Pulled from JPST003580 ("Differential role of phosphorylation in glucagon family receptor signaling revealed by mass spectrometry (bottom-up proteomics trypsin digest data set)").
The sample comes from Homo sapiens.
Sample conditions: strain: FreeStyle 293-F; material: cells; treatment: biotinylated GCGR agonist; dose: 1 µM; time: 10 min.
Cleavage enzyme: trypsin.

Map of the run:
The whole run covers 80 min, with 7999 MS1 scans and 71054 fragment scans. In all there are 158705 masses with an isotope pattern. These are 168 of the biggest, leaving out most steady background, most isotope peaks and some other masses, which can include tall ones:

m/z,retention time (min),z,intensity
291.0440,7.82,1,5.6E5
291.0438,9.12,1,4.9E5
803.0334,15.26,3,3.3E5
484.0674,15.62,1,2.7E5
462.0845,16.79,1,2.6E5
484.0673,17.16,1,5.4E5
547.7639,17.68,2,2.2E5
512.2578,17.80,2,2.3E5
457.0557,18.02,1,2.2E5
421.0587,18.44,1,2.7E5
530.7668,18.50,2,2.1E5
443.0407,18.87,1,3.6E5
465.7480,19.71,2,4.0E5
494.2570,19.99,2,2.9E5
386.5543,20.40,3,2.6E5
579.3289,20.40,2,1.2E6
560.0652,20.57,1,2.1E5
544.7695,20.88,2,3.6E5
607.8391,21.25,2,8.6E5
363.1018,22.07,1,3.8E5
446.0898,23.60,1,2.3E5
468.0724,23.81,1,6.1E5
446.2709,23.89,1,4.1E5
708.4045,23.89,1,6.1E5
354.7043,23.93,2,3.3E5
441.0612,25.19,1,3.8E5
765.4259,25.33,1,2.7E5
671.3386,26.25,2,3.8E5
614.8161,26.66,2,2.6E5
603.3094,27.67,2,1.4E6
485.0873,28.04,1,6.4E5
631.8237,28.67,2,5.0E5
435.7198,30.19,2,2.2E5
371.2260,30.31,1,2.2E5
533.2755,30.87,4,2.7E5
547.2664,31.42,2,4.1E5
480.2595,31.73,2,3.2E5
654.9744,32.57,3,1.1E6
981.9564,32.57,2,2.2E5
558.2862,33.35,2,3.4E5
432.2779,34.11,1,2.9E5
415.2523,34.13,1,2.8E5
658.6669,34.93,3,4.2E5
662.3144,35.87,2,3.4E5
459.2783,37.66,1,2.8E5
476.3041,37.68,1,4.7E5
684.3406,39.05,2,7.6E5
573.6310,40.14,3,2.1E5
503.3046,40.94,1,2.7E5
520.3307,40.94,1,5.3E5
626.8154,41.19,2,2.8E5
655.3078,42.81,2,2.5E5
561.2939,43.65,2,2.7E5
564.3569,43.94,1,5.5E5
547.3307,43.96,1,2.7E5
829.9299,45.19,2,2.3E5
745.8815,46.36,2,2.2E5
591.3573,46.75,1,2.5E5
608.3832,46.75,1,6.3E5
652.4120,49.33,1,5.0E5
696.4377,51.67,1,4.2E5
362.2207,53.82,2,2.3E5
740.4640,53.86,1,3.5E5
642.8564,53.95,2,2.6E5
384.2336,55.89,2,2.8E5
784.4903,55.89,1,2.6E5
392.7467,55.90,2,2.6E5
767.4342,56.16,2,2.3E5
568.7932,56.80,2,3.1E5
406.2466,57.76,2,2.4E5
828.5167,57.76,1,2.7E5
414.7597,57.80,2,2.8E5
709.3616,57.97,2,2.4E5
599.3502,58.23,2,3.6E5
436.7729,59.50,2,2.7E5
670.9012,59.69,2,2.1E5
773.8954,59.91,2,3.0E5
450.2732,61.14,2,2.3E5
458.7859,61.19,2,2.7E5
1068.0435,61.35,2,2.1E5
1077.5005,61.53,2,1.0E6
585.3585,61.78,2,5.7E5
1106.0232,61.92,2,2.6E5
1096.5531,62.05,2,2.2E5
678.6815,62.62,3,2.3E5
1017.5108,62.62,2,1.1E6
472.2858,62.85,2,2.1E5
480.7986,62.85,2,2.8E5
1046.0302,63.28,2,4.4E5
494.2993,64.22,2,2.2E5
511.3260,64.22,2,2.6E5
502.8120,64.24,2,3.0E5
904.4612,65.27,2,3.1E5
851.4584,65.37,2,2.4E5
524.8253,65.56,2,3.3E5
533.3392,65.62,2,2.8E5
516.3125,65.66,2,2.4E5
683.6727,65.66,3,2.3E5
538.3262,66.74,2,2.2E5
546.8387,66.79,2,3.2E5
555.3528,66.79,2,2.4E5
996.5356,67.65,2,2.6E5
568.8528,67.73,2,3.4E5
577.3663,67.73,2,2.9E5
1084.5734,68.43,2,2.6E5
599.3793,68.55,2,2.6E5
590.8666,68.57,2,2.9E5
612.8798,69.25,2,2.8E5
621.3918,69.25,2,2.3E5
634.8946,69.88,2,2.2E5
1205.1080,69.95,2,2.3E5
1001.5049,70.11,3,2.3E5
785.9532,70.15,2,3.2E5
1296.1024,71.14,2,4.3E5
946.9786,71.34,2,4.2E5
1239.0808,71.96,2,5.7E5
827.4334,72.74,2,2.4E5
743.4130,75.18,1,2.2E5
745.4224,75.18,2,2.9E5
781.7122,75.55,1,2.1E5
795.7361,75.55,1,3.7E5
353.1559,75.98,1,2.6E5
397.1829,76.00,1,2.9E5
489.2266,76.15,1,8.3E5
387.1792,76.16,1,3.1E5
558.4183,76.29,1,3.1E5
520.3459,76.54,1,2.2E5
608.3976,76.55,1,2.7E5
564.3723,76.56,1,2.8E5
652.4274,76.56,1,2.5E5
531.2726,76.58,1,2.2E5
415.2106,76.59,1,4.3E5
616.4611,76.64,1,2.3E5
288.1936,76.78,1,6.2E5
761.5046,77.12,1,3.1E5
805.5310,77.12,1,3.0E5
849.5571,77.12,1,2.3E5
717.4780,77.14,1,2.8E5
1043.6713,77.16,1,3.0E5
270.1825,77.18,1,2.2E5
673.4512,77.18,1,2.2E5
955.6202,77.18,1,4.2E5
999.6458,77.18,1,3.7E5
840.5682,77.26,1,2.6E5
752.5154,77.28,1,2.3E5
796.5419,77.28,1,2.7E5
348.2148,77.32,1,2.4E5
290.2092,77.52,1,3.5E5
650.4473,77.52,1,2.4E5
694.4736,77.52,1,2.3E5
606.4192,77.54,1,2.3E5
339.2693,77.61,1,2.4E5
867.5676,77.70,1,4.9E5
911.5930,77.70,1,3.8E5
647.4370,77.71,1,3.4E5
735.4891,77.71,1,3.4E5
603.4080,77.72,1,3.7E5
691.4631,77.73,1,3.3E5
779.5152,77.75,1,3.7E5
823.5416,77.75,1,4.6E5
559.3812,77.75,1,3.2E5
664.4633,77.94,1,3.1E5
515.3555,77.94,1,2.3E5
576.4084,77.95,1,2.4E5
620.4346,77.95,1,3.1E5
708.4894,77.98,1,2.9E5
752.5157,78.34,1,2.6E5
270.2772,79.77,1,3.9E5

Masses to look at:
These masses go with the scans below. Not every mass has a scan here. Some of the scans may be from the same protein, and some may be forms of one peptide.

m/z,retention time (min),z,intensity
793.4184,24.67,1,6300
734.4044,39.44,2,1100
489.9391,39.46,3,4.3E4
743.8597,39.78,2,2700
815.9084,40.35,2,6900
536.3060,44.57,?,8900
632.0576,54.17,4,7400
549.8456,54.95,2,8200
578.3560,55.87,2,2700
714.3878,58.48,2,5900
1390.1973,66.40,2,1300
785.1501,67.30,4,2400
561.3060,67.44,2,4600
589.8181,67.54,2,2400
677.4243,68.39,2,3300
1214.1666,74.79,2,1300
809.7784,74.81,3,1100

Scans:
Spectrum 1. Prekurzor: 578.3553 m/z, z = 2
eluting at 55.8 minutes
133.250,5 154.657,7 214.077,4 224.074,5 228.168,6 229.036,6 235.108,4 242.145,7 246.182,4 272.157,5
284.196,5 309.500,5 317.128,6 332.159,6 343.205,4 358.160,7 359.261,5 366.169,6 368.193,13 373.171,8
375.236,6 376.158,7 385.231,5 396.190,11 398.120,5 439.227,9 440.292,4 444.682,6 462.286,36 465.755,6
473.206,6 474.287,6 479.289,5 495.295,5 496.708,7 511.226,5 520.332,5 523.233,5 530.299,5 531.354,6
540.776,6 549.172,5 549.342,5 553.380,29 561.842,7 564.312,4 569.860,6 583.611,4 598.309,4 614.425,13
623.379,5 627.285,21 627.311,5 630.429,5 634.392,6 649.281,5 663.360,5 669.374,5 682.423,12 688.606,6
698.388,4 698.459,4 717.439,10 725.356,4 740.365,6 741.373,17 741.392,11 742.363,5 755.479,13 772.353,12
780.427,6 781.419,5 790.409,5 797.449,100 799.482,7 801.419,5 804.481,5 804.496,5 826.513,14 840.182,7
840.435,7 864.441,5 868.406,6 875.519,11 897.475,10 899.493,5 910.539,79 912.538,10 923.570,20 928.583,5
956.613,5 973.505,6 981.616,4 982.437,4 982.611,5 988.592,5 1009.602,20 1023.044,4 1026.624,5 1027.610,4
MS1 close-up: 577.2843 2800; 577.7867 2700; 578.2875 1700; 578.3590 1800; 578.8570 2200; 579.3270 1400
Proposed peptide: (+57.02)-RLLLEDLVK
Confidence: 40%
Other candidates: none of these 60%
Source protein: Acetyl-CoA carboxylase 1 (ACACA, Q13085), if the peptide is right
Peak labels:
ion	m/z
y2-H2O+	228.168
y2+	246.182
int LED	358.160
y3+	359.261
b3+	440.292
y4+	474.287
b4+	553.380
b5+	682.423
b6-NH3+	780.427
b6+	797.449
b7+	910.539
b8+	1009.602

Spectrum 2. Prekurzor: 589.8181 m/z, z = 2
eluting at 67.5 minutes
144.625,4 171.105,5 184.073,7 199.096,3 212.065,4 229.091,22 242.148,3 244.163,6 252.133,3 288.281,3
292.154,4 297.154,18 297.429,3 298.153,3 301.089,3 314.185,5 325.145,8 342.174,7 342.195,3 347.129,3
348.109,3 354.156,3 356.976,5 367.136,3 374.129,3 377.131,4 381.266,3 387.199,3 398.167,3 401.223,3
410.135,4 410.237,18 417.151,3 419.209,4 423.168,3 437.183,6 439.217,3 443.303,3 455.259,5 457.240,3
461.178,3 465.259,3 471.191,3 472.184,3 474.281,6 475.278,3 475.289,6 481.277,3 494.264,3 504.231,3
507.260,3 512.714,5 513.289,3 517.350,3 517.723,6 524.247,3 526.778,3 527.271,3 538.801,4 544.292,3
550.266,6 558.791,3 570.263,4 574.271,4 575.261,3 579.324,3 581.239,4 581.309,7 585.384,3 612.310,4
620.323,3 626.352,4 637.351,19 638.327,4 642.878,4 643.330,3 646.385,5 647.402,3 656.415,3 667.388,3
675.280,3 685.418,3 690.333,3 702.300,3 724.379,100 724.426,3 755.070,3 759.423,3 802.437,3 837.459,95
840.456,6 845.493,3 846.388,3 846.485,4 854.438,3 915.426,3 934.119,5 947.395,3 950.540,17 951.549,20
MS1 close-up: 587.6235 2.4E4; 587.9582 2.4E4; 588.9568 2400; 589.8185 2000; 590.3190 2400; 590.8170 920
Proposed peptide: (+57.02)-GNILSYWIR
Confidence: 70%
Other candidates: none of these 30%
Source protein: Transmembrane protein 126A (TMEM126A, Q9H061), if the peptide is right
Peak labels:
ion	m/z
b2-NH3+	212.065
b2+	229.091
a3+	314.185
b3-NH3+	325.145
b3+	342.174
y6-H2O++	410.237
int SYW	437.183
b4+	455.259
y3+	474.281
int LSYW	550.266
precursor-NH3++	581.309
y4-NH3+	620.323
y4+	637.351
y5+	724.379
y6+	837.459
y7+	950.540
y7+ M+1	951.549

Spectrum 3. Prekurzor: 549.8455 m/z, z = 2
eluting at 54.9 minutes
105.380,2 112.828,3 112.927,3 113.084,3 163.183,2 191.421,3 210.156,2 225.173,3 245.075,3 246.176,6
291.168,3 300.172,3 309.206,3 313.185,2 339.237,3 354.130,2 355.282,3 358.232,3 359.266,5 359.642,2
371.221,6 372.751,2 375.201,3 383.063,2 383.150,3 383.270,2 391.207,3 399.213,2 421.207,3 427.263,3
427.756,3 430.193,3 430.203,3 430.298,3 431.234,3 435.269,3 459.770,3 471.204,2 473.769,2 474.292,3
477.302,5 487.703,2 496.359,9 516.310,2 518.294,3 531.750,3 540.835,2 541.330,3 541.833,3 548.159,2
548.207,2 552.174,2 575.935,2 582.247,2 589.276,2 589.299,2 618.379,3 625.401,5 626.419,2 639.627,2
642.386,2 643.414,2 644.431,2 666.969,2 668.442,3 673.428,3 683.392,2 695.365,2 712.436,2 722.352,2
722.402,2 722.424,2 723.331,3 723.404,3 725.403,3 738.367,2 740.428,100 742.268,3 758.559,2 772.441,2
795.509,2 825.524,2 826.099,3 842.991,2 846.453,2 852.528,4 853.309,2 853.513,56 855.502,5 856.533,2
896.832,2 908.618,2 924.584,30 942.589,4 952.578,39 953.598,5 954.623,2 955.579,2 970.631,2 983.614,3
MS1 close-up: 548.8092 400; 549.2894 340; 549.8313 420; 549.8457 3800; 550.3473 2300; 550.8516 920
Proposed peptide: RLLLEDLVK
Confidence: 99%
Source protein: Acetyl-CoA carboxylase 1 (ACACA, Q13085)
Peak labels:
ion	m/z
int ED	245.075
y2+	246.176
a3+	355.282
y3+	359.266
b3+	383.270
b7++	427.263
y4+	474.292
b4+	496.359
precursor-H2O++	540.835
precursor-NH3++	541.330
precursor-NH3++ M+1	541.833
b5+	625.401
a6+	712.436
b6-H2O+	722.424
b6-NH3+	723.404
b6+	740.428
b7+	853.513
y8-H2O+	924.584
y8+	942.589
b8+	952.578

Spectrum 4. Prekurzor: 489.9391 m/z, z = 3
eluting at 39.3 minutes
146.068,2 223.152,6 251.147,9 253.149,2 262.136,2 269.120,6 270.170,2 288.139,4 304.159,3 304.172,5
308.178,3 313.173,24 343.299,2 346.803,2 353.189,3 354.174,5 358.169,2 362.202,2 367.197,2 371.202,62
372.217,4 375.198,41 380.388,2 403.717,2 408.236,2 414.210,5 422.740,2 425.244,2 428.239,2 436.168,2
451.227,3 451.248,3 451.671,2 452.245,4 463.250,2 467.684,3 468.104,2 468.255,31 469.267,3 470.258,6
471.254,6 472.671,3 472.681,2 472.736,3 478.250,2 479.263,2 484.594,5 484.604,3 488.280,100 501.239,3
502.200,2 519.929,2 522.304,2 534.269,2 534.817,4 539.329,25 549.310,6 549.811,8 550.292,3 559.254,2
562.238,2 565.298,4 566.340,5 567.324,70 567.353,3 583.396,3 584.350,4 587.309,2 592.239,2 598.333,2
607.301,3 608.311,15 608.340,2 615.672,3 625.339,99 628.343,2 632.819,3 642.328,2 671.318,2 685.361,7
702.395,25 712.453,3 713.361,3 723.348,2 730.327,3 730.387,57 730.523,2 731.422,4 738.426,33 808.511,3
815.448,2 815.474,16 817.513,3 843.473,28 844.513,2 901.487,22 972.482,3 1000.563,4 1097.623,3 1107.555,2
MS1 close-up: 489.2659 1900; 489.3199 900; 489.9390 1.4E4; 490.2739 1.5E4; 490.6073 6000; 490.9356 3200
Proposed peptide: RVDPVYIHLAER
Confidence: 99%
Source protein: Acetyl-CoA carboxylase 1 (ACACA, Q13085)
Peak labels:
ion	m/z
y2+	304.159
y5-H2O++	304.172
y5++	313.173
b3-H2O+	353.189
b3-NH3+	354.174
y3-NH3+	358.169
b3+	371.202
y3+	375.198
int YIH	414.210
b4-NH3+	451.227
y7++	451.248
b4+	468.255
y4-NH3+	471.254
y4+	488.280
a5+	539.329
y9++	549.310
y9++ M+1	549.811
b5-NH3+	550.292
b5+	567.324
y5-NH3+	608.311
y5+	625.339
a6+	702.395
b6-NH3+	713.361
b6+	730.387
y6+	738.426
a7+	815.474
b7+	843.473
y7+	901.487
y8+	1000.563

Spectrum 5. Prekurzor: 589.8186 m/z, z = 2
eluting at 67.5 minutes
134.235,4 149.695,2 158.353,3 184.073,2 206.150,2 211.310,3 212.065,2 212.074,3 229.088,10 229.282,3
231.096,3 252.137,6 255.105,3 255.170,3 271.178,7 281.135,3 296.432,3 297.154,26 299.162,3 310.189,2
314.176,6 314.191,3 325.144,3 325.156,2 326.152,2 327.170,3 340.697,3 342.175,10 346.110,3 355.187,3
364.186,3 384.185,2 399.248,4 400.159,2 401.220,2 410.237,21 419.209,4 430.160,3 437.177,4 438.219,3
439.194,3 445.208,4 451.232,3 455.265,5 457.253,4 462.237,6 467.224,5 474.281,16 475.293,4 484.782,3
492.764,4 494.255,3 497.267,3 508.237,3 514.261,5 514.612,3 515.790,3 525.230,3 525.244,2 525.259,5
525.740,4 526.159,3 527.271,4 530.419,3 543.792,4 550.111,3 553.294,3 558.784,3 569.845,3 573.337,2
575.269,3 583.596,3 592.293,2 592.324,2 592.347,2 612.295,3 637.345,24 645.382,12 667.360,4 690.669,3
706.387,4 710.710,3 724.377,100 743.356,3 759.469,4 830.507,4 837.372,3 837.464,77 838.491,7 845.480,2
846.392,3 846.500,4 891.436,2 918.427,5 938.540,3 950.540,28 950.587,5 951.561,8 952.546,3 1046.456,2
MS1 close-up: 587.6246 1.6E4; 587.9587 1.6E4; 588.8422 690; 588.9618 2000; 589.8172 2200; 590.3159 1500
Proposed peptide: (+57.02)-GNILSYWIR
Confidence: 70%
Other candidates: none of these 30%
Source protein: Transmembrane protein 126A (TMEM126A, Q9H061), if the peptide is right
Peak labels:
ion	m/z
b2-NH3+	212.065
y2-NH3+	271.178
a3+	314.176
b3-NH3+	325.156
b3+	342.175
int LSY	364.186
y6-H2O++	410.237
b4+	455.265
y3-NH3+	457.253
y3+	474.281
b5-NH3+	525.259
y4+	637.345
y5+	724.377
y6+	837.464
b7+	891.436
y7+	950.540

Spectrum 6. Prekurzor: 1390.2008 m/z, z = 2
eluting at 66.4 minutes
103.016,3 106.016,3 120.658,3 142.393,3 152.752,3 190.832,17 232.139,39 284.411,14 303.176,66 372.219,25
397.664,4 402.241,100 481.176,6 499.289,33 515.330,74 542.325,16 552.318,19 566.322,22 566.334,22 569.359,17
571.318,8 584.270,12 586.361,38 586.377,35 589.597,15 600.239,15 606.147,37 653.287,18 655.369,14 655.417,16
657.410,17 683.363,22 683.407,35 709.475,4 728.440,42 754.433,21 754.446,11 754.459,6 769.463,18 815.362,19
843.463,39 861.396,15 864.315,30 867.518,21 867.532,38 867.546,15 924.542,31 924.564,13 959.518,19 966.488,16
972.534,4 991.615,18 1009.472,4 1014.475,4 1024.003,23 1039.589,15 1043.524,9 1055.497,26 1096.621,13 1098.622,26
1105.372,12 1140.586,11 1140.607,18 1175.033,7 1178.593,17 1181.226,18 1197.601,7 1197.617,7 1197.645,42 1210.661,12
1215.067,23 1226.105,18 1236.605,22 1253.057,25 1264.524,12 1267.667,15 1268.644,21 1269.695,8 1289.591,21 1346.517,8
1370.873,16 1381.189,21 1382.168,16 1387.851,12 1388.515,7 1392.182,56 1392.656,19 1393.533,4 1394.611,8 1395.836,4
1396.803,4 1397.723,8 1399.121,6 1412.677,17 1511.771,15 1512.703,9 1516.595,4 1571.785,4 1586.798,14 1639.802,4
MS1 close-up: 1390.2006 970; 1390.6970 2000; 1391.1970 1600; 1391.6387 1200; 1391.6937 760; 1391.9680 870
Proposed peptide: VAGTAVALALGGGGDGDEAGPAEDAAALVAGR
Confidence: 99%
Source protein: tRNA (guanosine(18)-2'-O)-methyltransferase TARBP1 (TARBP1, Q13395)
Peak labels:
ion	m/z
y2+	232.139
y3+	303.176
y4+	402.241
b6+	499.289
y5+	515.330
b7-H2O+	552.318
y6+	586.361
y7+	657.410
b8+	683.407
y8+	728.440
b9+	754.446
y9+	843.463
b10+	867.532
b11+	924.542
y12+	1140.607
y13+	1197.617
b15+	1210.661
y28++	1226.105
b16+	1267.667
y14+	1268.644
precursor-H2O++	1381.189
y15+	1397.723
y16+	1512.703
b20+	1639.802

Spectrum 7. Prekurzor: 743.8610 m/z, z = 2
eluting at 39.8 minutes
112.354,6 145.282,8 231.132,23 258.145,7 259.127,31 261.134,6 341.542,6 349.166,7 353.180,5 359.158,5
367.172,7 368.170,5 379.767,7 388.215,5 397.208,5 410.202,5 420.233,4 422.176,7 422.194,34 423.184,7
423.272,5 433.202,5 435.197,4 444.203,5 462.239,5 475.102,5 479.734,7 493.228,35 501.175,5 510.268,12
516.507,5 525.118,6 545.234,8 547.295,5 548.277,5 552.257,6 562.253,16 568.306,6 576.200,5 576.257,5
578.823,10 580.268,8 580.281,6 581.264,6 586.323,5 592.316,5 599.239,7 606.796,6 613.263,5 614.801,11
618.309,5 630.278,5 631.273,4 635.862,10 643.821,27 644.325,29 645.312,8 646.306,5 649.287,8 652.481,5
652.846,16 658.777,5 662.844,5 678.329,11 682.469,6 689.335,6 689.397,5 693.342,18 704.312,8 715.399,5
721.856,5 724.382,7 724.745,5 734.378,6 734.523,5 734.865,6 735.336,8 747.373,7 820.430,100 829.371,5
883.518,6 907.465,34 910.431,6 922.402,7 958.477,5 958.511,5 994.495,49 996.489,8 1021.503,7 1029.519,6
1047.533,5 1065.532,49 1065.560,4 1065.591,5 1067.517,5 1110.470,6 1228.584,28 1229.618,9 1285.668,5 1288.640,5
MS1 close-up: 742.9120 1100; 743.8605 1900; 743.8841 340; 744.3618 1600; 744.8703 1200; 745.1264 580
Proposed peptide: no peptide assigned

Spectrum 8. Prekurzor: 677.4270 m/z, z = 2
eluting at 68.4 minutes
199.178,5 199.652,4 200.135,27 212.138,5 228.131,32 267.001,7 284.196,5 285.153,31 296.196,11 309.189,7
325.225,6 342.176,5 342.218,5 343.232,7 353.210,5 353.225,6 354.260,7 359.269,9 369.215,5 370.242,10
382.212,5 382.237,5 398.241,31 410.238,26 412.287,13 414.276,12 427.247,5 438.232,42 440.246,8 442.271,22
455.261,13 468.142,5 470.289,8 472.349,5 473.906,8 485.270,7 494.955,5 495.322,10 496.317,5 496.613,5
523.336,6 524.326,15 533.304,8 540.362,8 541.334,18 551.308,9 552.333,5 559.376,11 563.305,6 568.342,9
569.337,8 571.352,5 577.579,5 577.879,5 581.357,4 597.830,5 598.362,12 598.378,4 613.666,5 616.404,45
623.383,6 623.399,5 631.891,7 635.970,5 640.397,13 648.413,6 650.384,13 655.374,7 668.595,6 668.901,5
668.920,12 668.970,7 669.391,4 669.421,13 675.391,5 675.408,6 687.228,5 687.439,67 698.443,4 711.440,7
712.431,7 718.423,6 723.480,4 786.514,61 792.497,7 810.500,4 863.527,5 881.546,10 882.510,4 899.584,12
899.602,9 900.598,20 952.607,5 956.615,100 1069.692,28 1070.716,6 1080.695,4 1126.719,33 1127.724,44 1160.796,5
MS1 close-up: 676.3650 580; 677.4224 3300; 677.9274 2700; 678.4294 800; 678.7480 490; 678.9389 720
Proposed peptide: (+57.02)-GLGLGIVAGSLLVK
Confidence: 70%
Other candidates: none of these 30%
Source protein: Mannose-P-dolichol utilization defect 1 protein (MPDU1, O75352), if the peptide is right
Peak labels:
ion	m/z
b2+	228.131
int LGL	284.196
b3+	285.153
y3+	359.269
a4+	370.242
b4+	398.241
b5+	455.261
y10-NH3++	470.289
y4+	472.349
y5+	559.376
b6+	568.342
y6+	616.404
precursor-NH3++	668.920
y7-H2O+	669.421
y7+	687.439
y8+	786.514
b10+	882.510
y9+	899.584
y10+	956.615
y11+	1069.692
y12+	1126.719
y12+ M+1	1127.724

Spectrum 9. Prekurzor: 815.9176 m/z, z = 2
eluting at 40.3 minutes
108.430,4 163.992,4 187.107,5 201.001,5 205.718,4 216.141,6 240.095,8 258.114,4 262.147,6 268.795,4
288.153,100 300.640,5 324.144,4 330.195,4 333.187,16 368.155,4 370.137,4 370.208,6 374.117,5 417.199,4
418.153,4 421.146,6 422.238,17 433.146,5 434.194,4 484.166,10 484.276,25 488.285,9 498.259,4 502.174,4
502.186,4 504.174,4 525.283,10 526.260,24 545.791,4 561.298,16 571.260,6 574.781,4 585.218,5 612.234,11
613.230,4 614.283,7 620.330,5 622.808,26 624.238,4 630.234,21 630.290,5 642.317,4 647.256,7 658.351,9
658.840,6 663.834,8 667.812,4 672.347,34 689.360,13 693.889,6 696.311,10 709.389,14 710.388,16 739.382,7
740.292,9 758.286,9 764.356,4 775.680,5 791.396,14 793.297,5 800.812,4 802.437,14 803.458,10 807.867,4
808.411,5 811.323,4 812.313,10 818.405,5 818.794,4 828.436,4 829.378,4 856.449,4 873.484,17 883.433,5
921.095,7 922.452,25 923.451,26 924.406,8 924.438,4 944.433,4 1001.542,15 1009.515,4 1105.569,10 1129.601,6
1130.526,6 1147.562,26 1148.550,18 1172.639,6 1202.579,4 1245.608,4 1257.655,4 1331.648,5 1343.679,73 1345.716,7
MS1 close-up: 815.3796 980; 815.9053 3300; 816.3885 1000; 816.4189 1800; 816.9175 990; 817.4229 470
Proposed peptide: (+57.02)-GGKPEPPAMPQPVPTA
Confidence: 30%
Other candidates: none of these 70%
Source protein: Small ribosomal subunit protein uS3 (RPS3, P23396), if the peptide is right
Peak labels:
ion	m/z
y3+	288.153
int PQPV	422.238
y5+	484.276
b5+	526.260
b12-NH3++	614.283
b12++	622.808
b13-NH3++	663.834
b13++	672.347
y7+	709.389
b8+	791.396
b9+	922.452
b9+ M+1	923.451
y11+	1105.569
b11-NH3+	1130.526
b11+	1147.562
y13+	1331.648
b13+	1343.679

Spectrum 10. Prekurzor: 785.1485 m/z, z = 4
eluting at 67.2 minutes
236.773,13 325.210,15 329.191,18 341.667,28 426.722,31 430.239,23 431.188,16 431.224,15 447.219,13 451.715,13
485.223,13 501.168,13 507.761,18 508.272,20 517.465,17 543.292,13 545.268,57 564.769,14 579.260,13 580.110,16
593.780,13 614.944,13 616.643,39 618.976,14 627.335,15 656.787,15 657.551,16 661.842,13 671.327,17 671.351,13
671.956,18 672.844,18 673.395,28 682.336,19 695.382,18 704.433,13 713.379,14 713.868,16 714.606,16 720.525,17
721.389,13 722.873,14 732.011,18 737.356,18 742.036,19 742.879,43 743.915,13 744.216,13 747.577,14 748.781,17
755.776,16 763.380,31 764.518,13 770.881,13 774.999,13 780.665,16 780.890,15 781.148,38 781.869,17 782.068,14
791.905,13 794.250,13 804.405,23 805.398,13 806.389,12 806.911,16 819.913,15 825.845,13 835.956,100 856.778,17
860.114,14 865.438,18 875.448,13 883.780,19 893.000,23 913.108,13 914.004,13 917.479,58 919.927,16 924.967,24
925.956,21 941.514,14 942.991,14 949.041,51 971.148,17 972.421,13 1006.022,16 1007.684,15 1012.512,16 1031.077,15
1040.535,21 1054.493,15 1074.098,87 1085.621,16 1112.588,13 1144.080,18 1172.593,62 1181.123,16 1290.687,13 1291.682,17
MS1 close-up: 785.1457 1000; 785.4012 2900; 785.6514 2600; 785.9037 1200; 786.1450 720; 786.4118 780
Proposed peptide: EREEFLIPIYH(+57.02)QVAVQFADLHDTPGR
Confidence: 85%
Other candidates: none of these 15%
Source protein: Acetyl-CoA carboxylase 1 (ACACA, Q13085)
Peak labels:
ion	m/z
y3+	329.191
y6++	341.667
y4+	430.239
b8++	507.761
y5+	545.268
y10++	564.769
y16+++	616.643
y6+	682.336
y13++	713.868
b11++	742.879
y14++	763.380
precursor-NH3++++	780.890
precursor-NH3++++ M+1	781.148
b6+	804.405
b12++	806.911
y22+++	865.438
b7+	917.479
b15++	941.514
b10+	1290.687
b10+ M+1	1291.682

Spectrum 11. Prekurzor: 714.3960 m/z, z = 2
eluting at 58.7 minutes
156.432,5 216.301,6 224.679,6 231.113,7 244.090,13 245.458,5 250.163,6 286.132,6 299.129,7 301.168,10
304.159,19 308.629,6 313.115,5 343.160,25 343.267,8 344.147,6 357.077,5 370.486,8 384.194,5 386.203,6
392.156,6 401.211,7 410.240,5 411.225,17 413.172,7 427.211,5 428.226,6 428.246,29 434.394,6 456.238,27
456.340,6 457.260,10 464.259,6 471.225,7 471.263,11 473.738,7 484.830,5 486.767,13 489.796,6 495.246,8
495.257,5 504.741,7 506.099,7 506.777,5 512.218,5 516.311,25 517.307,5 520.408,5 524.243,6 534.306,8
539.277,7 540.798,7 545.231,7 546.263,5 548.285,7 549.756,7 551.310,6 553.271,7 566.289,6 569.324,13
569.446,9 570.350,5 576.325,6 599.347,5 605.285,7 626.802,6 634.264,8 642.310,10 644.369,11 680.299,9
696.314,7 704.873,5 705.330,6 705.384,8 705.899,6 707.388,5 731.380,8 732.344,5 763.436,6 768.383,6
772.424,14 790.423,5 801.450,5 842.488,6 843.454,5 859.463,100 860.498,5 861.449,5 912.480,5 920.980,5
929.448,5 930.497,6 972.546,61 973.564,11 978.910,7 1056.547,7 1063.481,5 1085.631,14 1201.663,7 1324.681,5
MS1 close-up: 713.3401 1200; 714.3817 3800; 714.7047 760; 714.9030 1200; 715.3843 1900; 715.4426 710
Proposed peptide: GLGDIISQQLVER
Confidence: 99%
Source protein: Mitochondrial inner membrane protein Mpv17 (MPV17, P39210)
Peak labels:
ion	m/z
y2+	304.159
b4+	343.160
y3-NH3+	386.203
a5+	428.246
b5+	456.238
y8++	486.767
y4+	516.311
y9-H2O++	534.306
b6-H2O+	551.310
b6+	569.324
y5+	644.369
precursor-H2O++	705.384
y6+	772.424
y7+	859.463
b9+	912.480
y8+	972.546
y9+	1085.631

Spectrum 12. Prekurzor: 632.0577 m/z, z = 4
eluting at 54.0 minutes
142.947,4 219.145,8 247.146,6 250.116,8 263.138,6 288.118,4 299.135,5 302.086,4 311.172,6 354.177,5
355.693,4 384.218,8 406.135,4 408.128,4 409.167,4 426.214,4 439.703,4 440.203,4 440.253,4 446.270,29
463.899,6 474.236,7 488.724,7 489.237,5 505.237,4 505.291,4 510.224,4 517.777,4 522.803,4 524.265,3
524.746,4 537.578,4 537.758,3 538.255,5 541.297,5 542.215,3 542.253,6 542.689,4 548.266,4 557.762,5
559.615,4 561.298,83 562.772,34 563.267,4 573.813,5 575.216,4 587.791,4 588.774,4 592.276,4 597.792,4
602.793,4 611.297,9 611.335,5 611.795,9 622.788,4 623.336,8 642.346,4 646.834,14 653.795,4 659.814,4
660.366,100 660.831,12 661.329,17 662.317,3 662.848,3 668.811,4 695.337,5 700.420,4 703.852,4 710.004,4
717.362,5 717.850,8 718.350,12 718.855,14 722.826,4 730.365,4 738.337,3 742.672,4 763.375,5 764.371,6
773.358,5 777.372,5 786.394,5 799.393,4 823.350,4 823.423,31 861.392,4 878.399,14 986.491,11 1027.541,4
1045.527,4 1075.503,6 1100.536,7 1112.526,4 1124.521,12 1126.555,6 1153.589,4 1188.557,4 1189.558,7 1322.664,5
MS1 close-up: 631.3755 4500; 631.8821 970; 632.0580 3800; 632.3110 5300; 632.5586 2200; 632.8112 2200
Proposed peptide: (+57.02)-FVDGLMIHSGDPVNYYVDTAVR
Confidence: 20%
Other candidates: FVDGLMIH(+57.02)SGDPVNYYVDTAVR 15%; none of these 65%
Source protein: Small ribosomal subunit protein uS3 (RPS3, P23396), if the peptide is right
Peak labels under the best match:
ion	m/z
int DTA	288.118
int PVN	311.172
y4+	446.270
int PVNY	474.236
y9-NH3++	542.253
b10++	557.762
y5+	561.298
y6-H2O+	642.346
y6+	660.366
y7+	823.423
y8+	986.491
y9+	1100.536

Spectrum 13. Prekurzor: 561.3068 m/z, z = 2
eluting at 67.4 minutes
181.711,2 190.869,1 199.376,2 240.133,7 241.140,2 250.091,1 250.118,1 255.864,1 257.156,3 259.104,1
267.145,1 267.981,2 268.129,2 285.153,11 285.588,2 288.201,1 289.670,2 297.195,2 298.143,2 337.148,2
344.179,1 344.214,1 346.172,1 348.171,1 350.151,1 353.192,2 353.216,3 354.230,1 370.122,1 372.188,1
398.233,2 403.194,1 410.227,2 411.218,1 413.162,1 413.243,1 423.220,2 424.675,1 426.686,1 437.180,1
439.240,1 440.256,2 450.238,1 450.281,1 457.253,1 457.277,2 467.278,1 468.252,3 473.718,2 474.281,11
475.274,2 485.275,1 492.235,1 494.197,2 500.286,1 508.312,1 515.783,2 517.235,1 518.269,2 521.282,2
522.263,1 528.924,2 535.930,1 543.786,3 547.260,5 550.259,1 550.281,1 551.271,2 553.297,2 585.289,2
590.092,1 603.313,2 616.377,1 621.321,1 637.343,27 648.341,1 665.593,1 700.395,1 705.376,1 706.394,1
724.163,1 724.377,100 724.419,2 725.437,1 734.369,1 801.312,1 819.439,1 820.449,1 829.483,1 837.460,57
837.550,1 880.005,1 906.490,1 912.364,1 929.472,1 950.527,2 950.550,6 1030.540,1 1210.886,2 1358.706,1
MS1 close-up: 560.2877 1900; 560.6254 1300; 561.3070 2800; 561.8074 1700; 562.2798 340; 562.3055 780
Proposed peptide: GNILSYWIR
Confidence: 99%
Source protein: Transmembrane protein 126A (TMEM126A, Q9H061)
Peak labels:
ion	m/z
a3+	257.156
b3-H2O+	267.145
b3-NH3+	268.129
b3+	285.153
y2+	288.201
int YW	350.151
b4+	398.233
y6-H2O++	410.227
int SYW	437.180
y3-NH3+	457.253
a5+	457.277
b5-NH3+	468.252
y3+	474.281
b5+	485.275
y4+	637.343
b6+	648.341
y5+	724.377
y6-H2O+	819.439
y6-NH3+	820.449
y6+	837.460
b8-H2O+	929.472
y7+	950.550

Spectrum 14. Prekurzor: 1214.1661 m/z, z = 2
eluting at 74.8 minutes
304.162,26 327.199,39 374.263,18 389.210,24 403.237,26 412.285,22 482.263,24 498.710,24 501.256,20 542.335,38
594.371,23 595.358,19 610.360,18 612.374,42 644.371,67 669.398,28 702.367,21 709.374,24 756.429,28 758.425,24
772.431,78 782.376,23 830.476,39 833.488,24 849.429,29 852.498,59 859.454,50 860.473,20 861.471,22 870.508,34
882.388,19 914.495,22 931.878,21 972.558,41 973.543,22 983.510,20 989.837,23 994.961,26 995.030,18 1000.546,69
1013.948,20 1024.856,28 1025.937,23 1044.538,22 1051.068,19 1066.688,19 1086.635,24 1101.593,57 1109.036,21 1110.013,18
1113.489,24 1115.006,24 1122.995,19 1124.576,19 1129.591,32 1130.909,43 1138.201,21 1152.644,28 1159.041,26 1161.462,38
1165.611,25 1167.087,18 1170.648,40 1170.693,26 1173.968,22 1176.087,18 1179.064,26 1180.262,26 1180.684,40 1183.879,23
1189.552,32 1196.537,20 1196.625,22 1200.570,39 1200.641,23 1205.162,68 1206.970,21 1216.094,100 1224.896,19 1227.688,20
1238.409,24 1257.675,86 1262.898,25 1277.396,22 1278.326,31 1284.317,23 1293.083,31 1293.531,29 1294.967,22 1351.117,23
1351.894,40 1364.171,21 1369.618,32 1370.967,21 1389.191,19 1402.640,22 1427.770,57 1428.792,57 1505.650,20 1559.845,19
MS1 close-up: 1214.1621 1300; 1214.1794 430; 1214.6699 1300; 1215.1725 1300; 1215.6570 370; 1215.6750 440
Compared with scan 11, the neutral mass is about 999.54 Da heavier. Recurring here: that scan's y2+, y5+, y6+, y7+ and y8+.
Proposed peptide: VQVLTAGSLMGLGDIISQQLVER
Confidence: 99%
Source protein: Mitochondrial inner membrane protein Mpv17 (MPV17, P39210)
Peak labels:
ion	m/z
y2+	304.162
b3+	327.199
y3+	403.237
b6-H2O+	594.371
b6+	612.374
y5+	644.371
b7+	669.398
b8+	756.429
y6+	772.431
b9-NH3+	852.498
y7+	859.454
y8+	972.558
b10-NH3+	983.510
b10+	1000.546
y20++	1051.068
b12-H2O+	1152.644
b12+	1170.648
y10+	1200.641
precursor-H2O++	1205.162
b13+	1227.688
y11+	1257.675
y13+	1427.770

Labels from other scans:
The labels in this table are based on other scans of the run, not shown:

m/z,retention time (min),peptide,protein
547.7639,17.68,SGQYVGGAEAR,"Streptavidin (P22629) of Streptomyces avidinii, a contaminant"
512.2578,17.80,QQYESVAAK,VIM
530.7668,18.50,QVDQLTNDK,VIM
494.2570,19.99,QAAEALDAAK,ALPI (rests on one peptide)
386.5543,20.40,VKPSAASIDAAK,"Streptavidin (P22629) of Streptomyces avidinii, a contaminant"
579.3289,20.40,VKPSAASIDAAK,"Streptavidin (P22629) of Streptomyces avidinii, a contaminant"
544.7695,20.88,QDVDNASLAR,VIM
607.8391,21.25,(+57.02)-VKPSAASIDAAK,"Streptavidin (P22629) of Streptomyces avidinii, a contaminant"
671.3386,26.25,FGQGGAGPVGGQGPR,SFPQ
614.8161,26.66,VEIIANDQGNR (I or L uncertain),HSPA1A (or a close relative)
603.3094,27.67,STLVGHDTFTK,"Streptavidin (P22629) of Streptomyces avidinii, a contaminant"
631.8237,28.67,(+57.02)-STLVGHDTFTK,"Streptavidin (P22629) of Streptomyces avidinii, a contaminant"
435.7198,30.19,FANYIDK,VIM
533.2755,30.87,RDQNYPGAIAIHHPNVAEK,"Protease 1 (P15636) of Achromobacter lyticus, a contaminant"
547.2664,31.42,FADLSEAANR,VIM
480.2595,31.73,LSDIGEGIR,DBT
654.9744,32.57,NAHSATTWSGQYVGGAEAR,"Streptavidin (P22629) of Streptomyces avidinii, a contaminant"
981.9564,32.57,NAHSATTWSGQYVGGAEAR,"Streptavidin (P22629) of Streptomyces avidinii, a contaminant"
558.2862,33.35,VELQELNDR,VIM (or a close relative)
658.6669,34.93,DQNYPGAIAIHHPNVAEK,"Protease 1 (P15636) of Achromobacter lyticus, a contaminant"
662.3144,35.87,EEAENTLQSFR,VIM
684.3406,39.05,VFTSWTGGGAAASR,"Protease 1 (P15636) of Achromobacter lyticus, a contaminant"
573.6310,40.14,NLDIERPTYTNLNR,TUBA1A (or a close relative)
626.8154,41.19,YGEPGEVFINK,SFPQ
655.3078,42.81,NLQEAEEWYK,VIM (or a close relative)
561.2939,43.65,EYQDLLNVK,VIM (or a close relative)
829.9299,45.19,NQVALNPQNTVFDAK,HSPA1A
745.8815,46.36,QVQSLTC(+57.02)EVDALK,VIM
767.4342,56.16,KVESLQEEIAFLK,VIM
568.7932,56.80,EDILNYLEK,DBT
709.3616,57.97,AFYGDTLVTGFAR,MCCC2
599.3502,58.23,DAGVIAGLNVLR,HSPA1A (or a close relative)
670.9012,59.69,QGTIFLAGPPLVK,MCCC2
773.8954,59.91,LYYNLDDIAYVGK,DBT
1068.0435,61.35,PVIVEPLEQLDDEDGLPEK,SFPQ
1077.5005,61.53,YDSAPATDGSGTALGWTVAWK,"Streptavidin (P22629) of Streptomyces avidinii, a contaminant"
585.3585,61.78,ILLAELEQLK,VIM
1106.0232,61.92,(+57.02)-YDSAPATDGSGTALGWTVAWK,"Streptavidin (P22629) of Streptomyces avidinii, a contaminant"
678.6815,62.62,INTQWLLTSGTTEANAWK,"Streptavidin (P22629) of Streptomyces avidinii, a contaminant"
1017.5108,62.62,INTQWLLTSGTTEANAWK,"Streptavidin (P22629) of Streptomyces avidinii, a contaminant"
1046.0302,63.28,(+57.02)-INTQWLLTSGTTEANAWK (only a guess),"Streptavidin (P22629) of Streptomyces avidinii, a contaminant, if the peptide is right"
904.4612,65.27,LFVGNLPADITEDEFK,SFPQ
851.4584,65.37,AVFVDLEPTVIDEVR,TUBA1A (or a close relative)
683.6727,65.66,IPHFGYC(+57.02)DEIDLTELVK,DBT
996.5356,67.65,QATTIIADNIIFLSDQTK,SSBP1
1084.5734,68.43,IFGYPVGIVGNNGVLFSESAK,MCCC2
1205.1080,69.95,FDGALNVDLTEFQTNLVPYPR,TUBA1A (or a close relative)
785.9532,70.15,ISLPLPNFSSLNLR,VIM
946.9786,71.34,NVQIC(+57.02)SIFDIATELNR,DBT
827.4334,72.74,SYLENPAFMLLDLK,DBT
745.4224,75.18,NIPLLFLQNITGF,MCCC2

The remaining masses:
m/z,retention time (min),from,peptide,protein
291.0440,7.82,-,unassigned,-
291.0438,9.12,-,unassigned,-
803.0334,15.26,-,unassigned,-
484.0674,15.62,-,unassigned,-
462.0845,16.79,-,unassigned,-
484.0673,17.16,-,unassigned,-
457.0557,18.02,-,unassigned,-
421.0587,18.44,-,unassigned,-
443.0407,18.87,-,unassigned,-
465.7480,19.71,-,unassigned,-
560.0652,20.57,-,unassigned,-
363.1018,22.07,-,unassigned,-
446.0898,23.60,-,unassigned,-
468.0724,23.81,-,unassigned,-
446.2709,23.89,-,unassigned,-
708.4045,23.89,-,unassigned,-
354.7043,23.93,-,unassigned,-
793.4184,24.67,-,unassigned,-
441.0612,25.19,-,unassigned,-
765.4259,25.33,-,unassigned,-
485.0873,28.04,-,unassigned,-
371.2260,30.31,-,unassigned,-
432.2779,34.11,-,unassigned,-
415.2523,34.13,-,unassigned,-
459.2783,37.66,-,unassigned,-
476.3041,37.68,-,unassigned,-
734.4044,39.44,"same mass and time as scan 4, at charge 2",RVDPVYIHLAER,ACACA
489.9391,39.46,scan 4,RVDPVYIHLAER,ACACA
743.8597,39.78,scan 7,unassigned,-
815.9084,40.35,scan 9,(+57.02)-GGKPEPPAMPQPVPTA (only a guess),"RPS3, if the peptide is right"
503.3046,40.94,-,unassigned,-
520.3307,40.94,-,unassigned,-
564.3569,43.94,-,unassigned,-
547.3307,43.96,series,"likely a PEG-type polymer or detergent, one of a series 44.026 Da apart in neutral mass",-
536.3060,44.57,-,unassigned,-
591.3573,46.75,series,"likely a PEG-type polymer or detergent, one of a series 44.026 Da apart in neutral mass",-
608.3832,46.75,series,"likely a PEG-type polymer or detergent, one of a series 44.026 Da apart in neutral mass",-
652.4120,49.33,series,"likely a PEG-type polymer or detergent, one of a series 44.026 Da apart in neutral mass",-
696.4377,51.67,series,"likely a PEG-type polymer or detergent, one of a series 44.026 Da apart in neutral mass",-
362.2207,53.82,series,"likely a PEG-type polymer or detergent, one of a series 44.026 Da apart in neutral mass",-
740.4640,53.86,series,"likely a PEG-type polymer or detergent, one of a series 44.026 Da apart in neutral mass",-
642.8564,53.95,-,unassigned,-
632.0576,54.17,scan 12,(+57.02)-FVDGLMIHSGDPVNYYVDTAVR (only a guess),"RPS3, if the peptide is right"
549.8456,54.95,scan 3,RLLLEDLVK,ACACA
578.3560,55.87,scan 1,(+57.02)-RLLLEDLVK (only a guess),"ACACA, if the peptide is right"
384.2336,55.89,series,"likely a PEG-type polymer or detergent, one of a series 44.026 Da apart in neutral mass",-
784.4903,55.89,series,"likely a PEG-type polymer or detergent, one of a series 44.026 Da apart in neutral mass",-
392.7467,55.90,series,"likely a PEG-type polymer or detergent, one of a series 44.026 Da apart in neutral mass",-
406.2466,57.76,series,"likely a PEG-type polymer or detergent, one of a series 44.026 Da apart in neutral mass",-
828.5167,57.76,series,"likely a PEG-type polymer or detergent, one of a series 44.026 Da apart in neutral mass",-
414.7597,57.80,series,"likely a PEG-type polymer or detergent, one of a series 44.026 Da apart in neutral mass",-
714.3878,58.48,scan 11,GLGDIISQQLVER,MPV17
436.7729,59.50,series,"likely a PEG-type polymer or detergent, one of a series 44.026 Da apart in neutral mass",-
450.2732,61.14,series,"likely a PEG-type polymer or detergent, one of a series 44.026 Da apart in neutral mass",-
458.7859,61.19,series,"likely a PEG-type polymer or detergent, one of a series 44.026 Da apart in neutral mass",-
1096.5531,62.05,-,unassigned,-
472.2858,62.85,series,"likely a PEG-type polymer or detergent, one of a series 44.026 Da apart in neutral mass",-
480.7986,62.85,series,"likely a PEG-type polymer or detergent, one of a series 44.026 Da apart in neutral mass",-
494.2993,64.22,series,"likely a PEG-type polymer or detergent, one of a series 44.026 Da apart in neutral mass",-
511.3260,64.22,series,"likely a PEG-type polymer or detergent, one of a series 44.026 Da apart in neutral mass",-
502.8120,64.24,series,"likely a PEG-type polymer or detergent, one of a series 44.026 Da apart in neutral mass",-
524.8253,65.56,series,"likely a PEG-type polymer or detergent, one of a series 44.026 Da apart in neutral mass",-
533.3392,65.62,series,"likely a PEG-type polymer or detergent, one of a series 44.026 Da apart in neutral mass",-
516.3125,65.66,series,"likely a PEG-type polymer or detergent, one of a series 44.026 Da apart in neutral mass",-
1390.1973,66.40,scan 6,VAGTAVALALGGGGDGDEAGPAEDAAALVAGR,TARBP1
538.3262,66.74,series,"likely a PEG-type polymer or detergent, one of a series 44.026 Da apart in neutral mass",-
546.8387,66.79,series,"likely a PEG-type polymer or detergent, one of a series 44.026 Da apart in neutral mass",-
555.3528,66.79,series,"likely a PEG-type polymer or detergent, one of a series 44.026 Da apart in neutral mass",-
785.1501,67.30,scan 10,EREEFLIPIYH(+57.02)QVAVQFADLHDTPGR,ACACA
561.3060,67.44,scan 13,GNILSYWIR,TMEM126A
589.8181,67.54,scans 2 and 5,(+57.02)-GNILSYWIR (uncertain),"TMEM126A, if the peptide is right"
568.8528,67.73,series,"likely a PEG-type polymer or detergent, one of a series 44.026 Da apart in neutral mass",-
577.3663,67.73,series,"likely a PEG-type polymer or detergent, one of a series 44.026 Da apart in neutral mass",-
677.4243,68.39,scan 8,(+57.02)-GLGLGIVAGSLLVK (uncertain),"MPDU1, if the peptide is right"
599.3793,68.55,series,"likely a PEG-type polymer or detergent, one of a series 44.026 Da apart in neutral mass",-
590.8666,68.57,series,"likely a PEG-type polymer or detergent, one of a series 44.026 Da apart in neutral mass",-
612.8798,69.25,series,"likely a PEG-type polymer or detergent, one of a series 44.026 Da apart in neutral mass",-
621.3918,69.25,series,"likely a PEG-type polymer or detergent, one of a series 44.026 Da apart in neutral mass",-
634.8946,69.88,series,"likely a PEG-type polymer or detergent, one of a series 44.026 Da apart in neutral mass",-
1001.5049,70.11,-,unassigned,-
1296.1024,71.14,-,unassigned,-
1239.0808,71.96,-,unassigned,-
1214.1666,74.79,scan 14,VQVLTAGSLMGLGDIISQQLVER,MPV17
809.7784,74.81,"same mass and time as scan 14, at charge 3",VQVLTAGSLMGLGDIISQQLVER,MPV17
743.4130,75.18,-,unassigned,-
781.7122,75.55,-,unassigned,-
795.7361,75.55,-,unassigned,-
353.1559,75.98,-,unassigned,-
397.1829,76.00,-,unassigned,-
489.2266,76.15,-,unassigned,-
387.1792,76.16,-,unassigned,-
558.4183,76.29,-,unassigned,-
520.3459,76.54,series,"likely a PEG-type polymer or detergent, one of a series 44.026 Da apart in neutral mass",-
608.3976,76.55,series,"likely a PEG-type polymer or detergent, one of a series 44.026 Da apart in neutral mass",-
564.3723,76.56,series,"likely a PEG-type polymer or detergent, one of a series 44.026 Da apart in neutral mass",-
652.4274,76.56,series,"likely a PEG-type polymer or detergent, one of a series 44.026 Da apart in neutral mass",-
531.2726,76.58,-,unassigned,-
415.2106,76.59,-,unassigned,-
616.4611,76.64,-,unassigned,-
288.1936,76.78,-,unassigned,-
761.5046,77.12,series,"likely a PEG-type polymer or detergent, one of a series 44.026 Da apart in neutral mass",-
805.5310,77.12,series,"likely a PEG-type polymer or detergent, one of a series 44.026 Da apart in neutral mass",-
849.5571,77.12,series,"likely a PEG-type polymer or detergent, one of a series 44.026 Da apart in neutral mass",-
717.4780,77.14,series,"likely a PEG-type polymer or detergent, one of a series 44.026 Da apart in neutral mass",-
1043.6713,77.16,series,"likely a PEG-type polymer or detergent, one of a series 44.026 Da apart in neutral mass",-
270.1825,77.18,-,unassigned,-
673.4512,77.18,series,"likely a PEG-type polymer or detergent, one of a series 44.026 Da apart in neutral mass",-
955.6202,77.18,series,"likely a PEG-type polymer or detergent, one of a series 44.026 Da apart in neutral mass",-
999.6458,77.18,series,"likely a PEG-type polymer or detergent, one of a series 44.026 Da apart in neutral mass",-
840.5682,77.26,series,"likely a PEG-type polymer or detergent, one of a series 44.026 Da apart in neutral mass",-
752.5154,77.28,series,"likely a PEG-type polymer or detergent, one of a series 44.026 Da apart in neutral mass",-
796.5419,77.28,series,"likely a PEG-type polymer or detergent, one of a series 44.026 Da apart in neutral mass",-
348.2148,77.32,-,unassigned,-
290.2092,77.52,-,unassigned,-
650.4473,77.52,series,"likely a PEG-type polymer or detergent, one of a series 44.026 Da apart in neutral mass",-
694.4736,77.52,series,"likely a PEG-type polymer or detergent, one of a series 44.026 Da apart in neutral mass",-
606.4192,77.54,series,"likely a PEG-type polymer or detergent, one of a series 44.026 Da apart in neutral mass",-
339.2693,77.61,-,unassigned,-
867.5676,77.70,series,"likely a PEG-type polymer or detergent, one of a series 44.026 Da apart in neutral mass",-
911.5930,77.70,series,"likely a PEG-type polymer or detergent, one of a series 44.026 Da apart in neutral mass",-
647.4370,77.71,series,"likely a PEG-type polymer or detergent, one of a series 44.026 Da apart in neutral mass",-
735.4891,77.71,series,"likely a PEG-type polymer or detergent, one of a series 44.026 Da apart in neutral mass",-
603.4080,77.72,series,"likely a PEG-type polymer or detergent, one of a series 44.026 Da apart in neutral mass",-
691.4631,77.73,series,"likely a PEG-type polymer or detergent, one of a series 44.026 Da apart in neutral mass",-
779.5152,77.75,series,"likely a PEG-type polymer or detergent, one of a series 44.026 Da apart in neutral mass",-
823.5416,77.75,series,"likely a PEG-type polymer or detergent, one of a series 44.026 Da apart in neutral mass",-
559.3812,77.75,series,"likely a PEG-type polymer or detergent, one of a series 44.026 Da apart in neutral mass",-
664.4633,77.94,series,"likely a PEG-type polymer or detergent, one of a series 44.026 Da apart in neutral mass",-
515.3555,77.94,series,"likely a PEG-type polymer or detergent, one of a series 44.026 Da apart in neutral mass",-
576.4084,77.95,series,"likely a PEG-type polymer or detergent, one of a series 44.026 Da apart in neutral mass",-
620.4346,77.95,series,"likely a PEG-type polymer or detergent, one of a series 44.026 Da apart in neutral mass",-
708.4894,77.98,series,"likely a PEG-type polymer or detergent, one of a series 44.026 Da apart in neutral mass",-
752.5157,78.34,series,"likely a PEG-type polymer or detergent, one of a series 44.026 Da apart in neutral mass",-
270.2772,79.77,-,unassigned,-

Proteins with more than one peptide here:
- Scans 3, 4 and 10: 3 peptides of Acetyl-CoA carboxylase 1 (ACACA, Q13085). These scans cover residues 2139-2150, 2170-2195 and 2221-2229 of its 2346 residues. Scan 1 may belong here too.
- Scans 11 and 14: 2 peptides of Mitochondrial inner membrane protein Mpv17 (MPV17, P39210). These scans cover residues 18-40 of its 176 residues.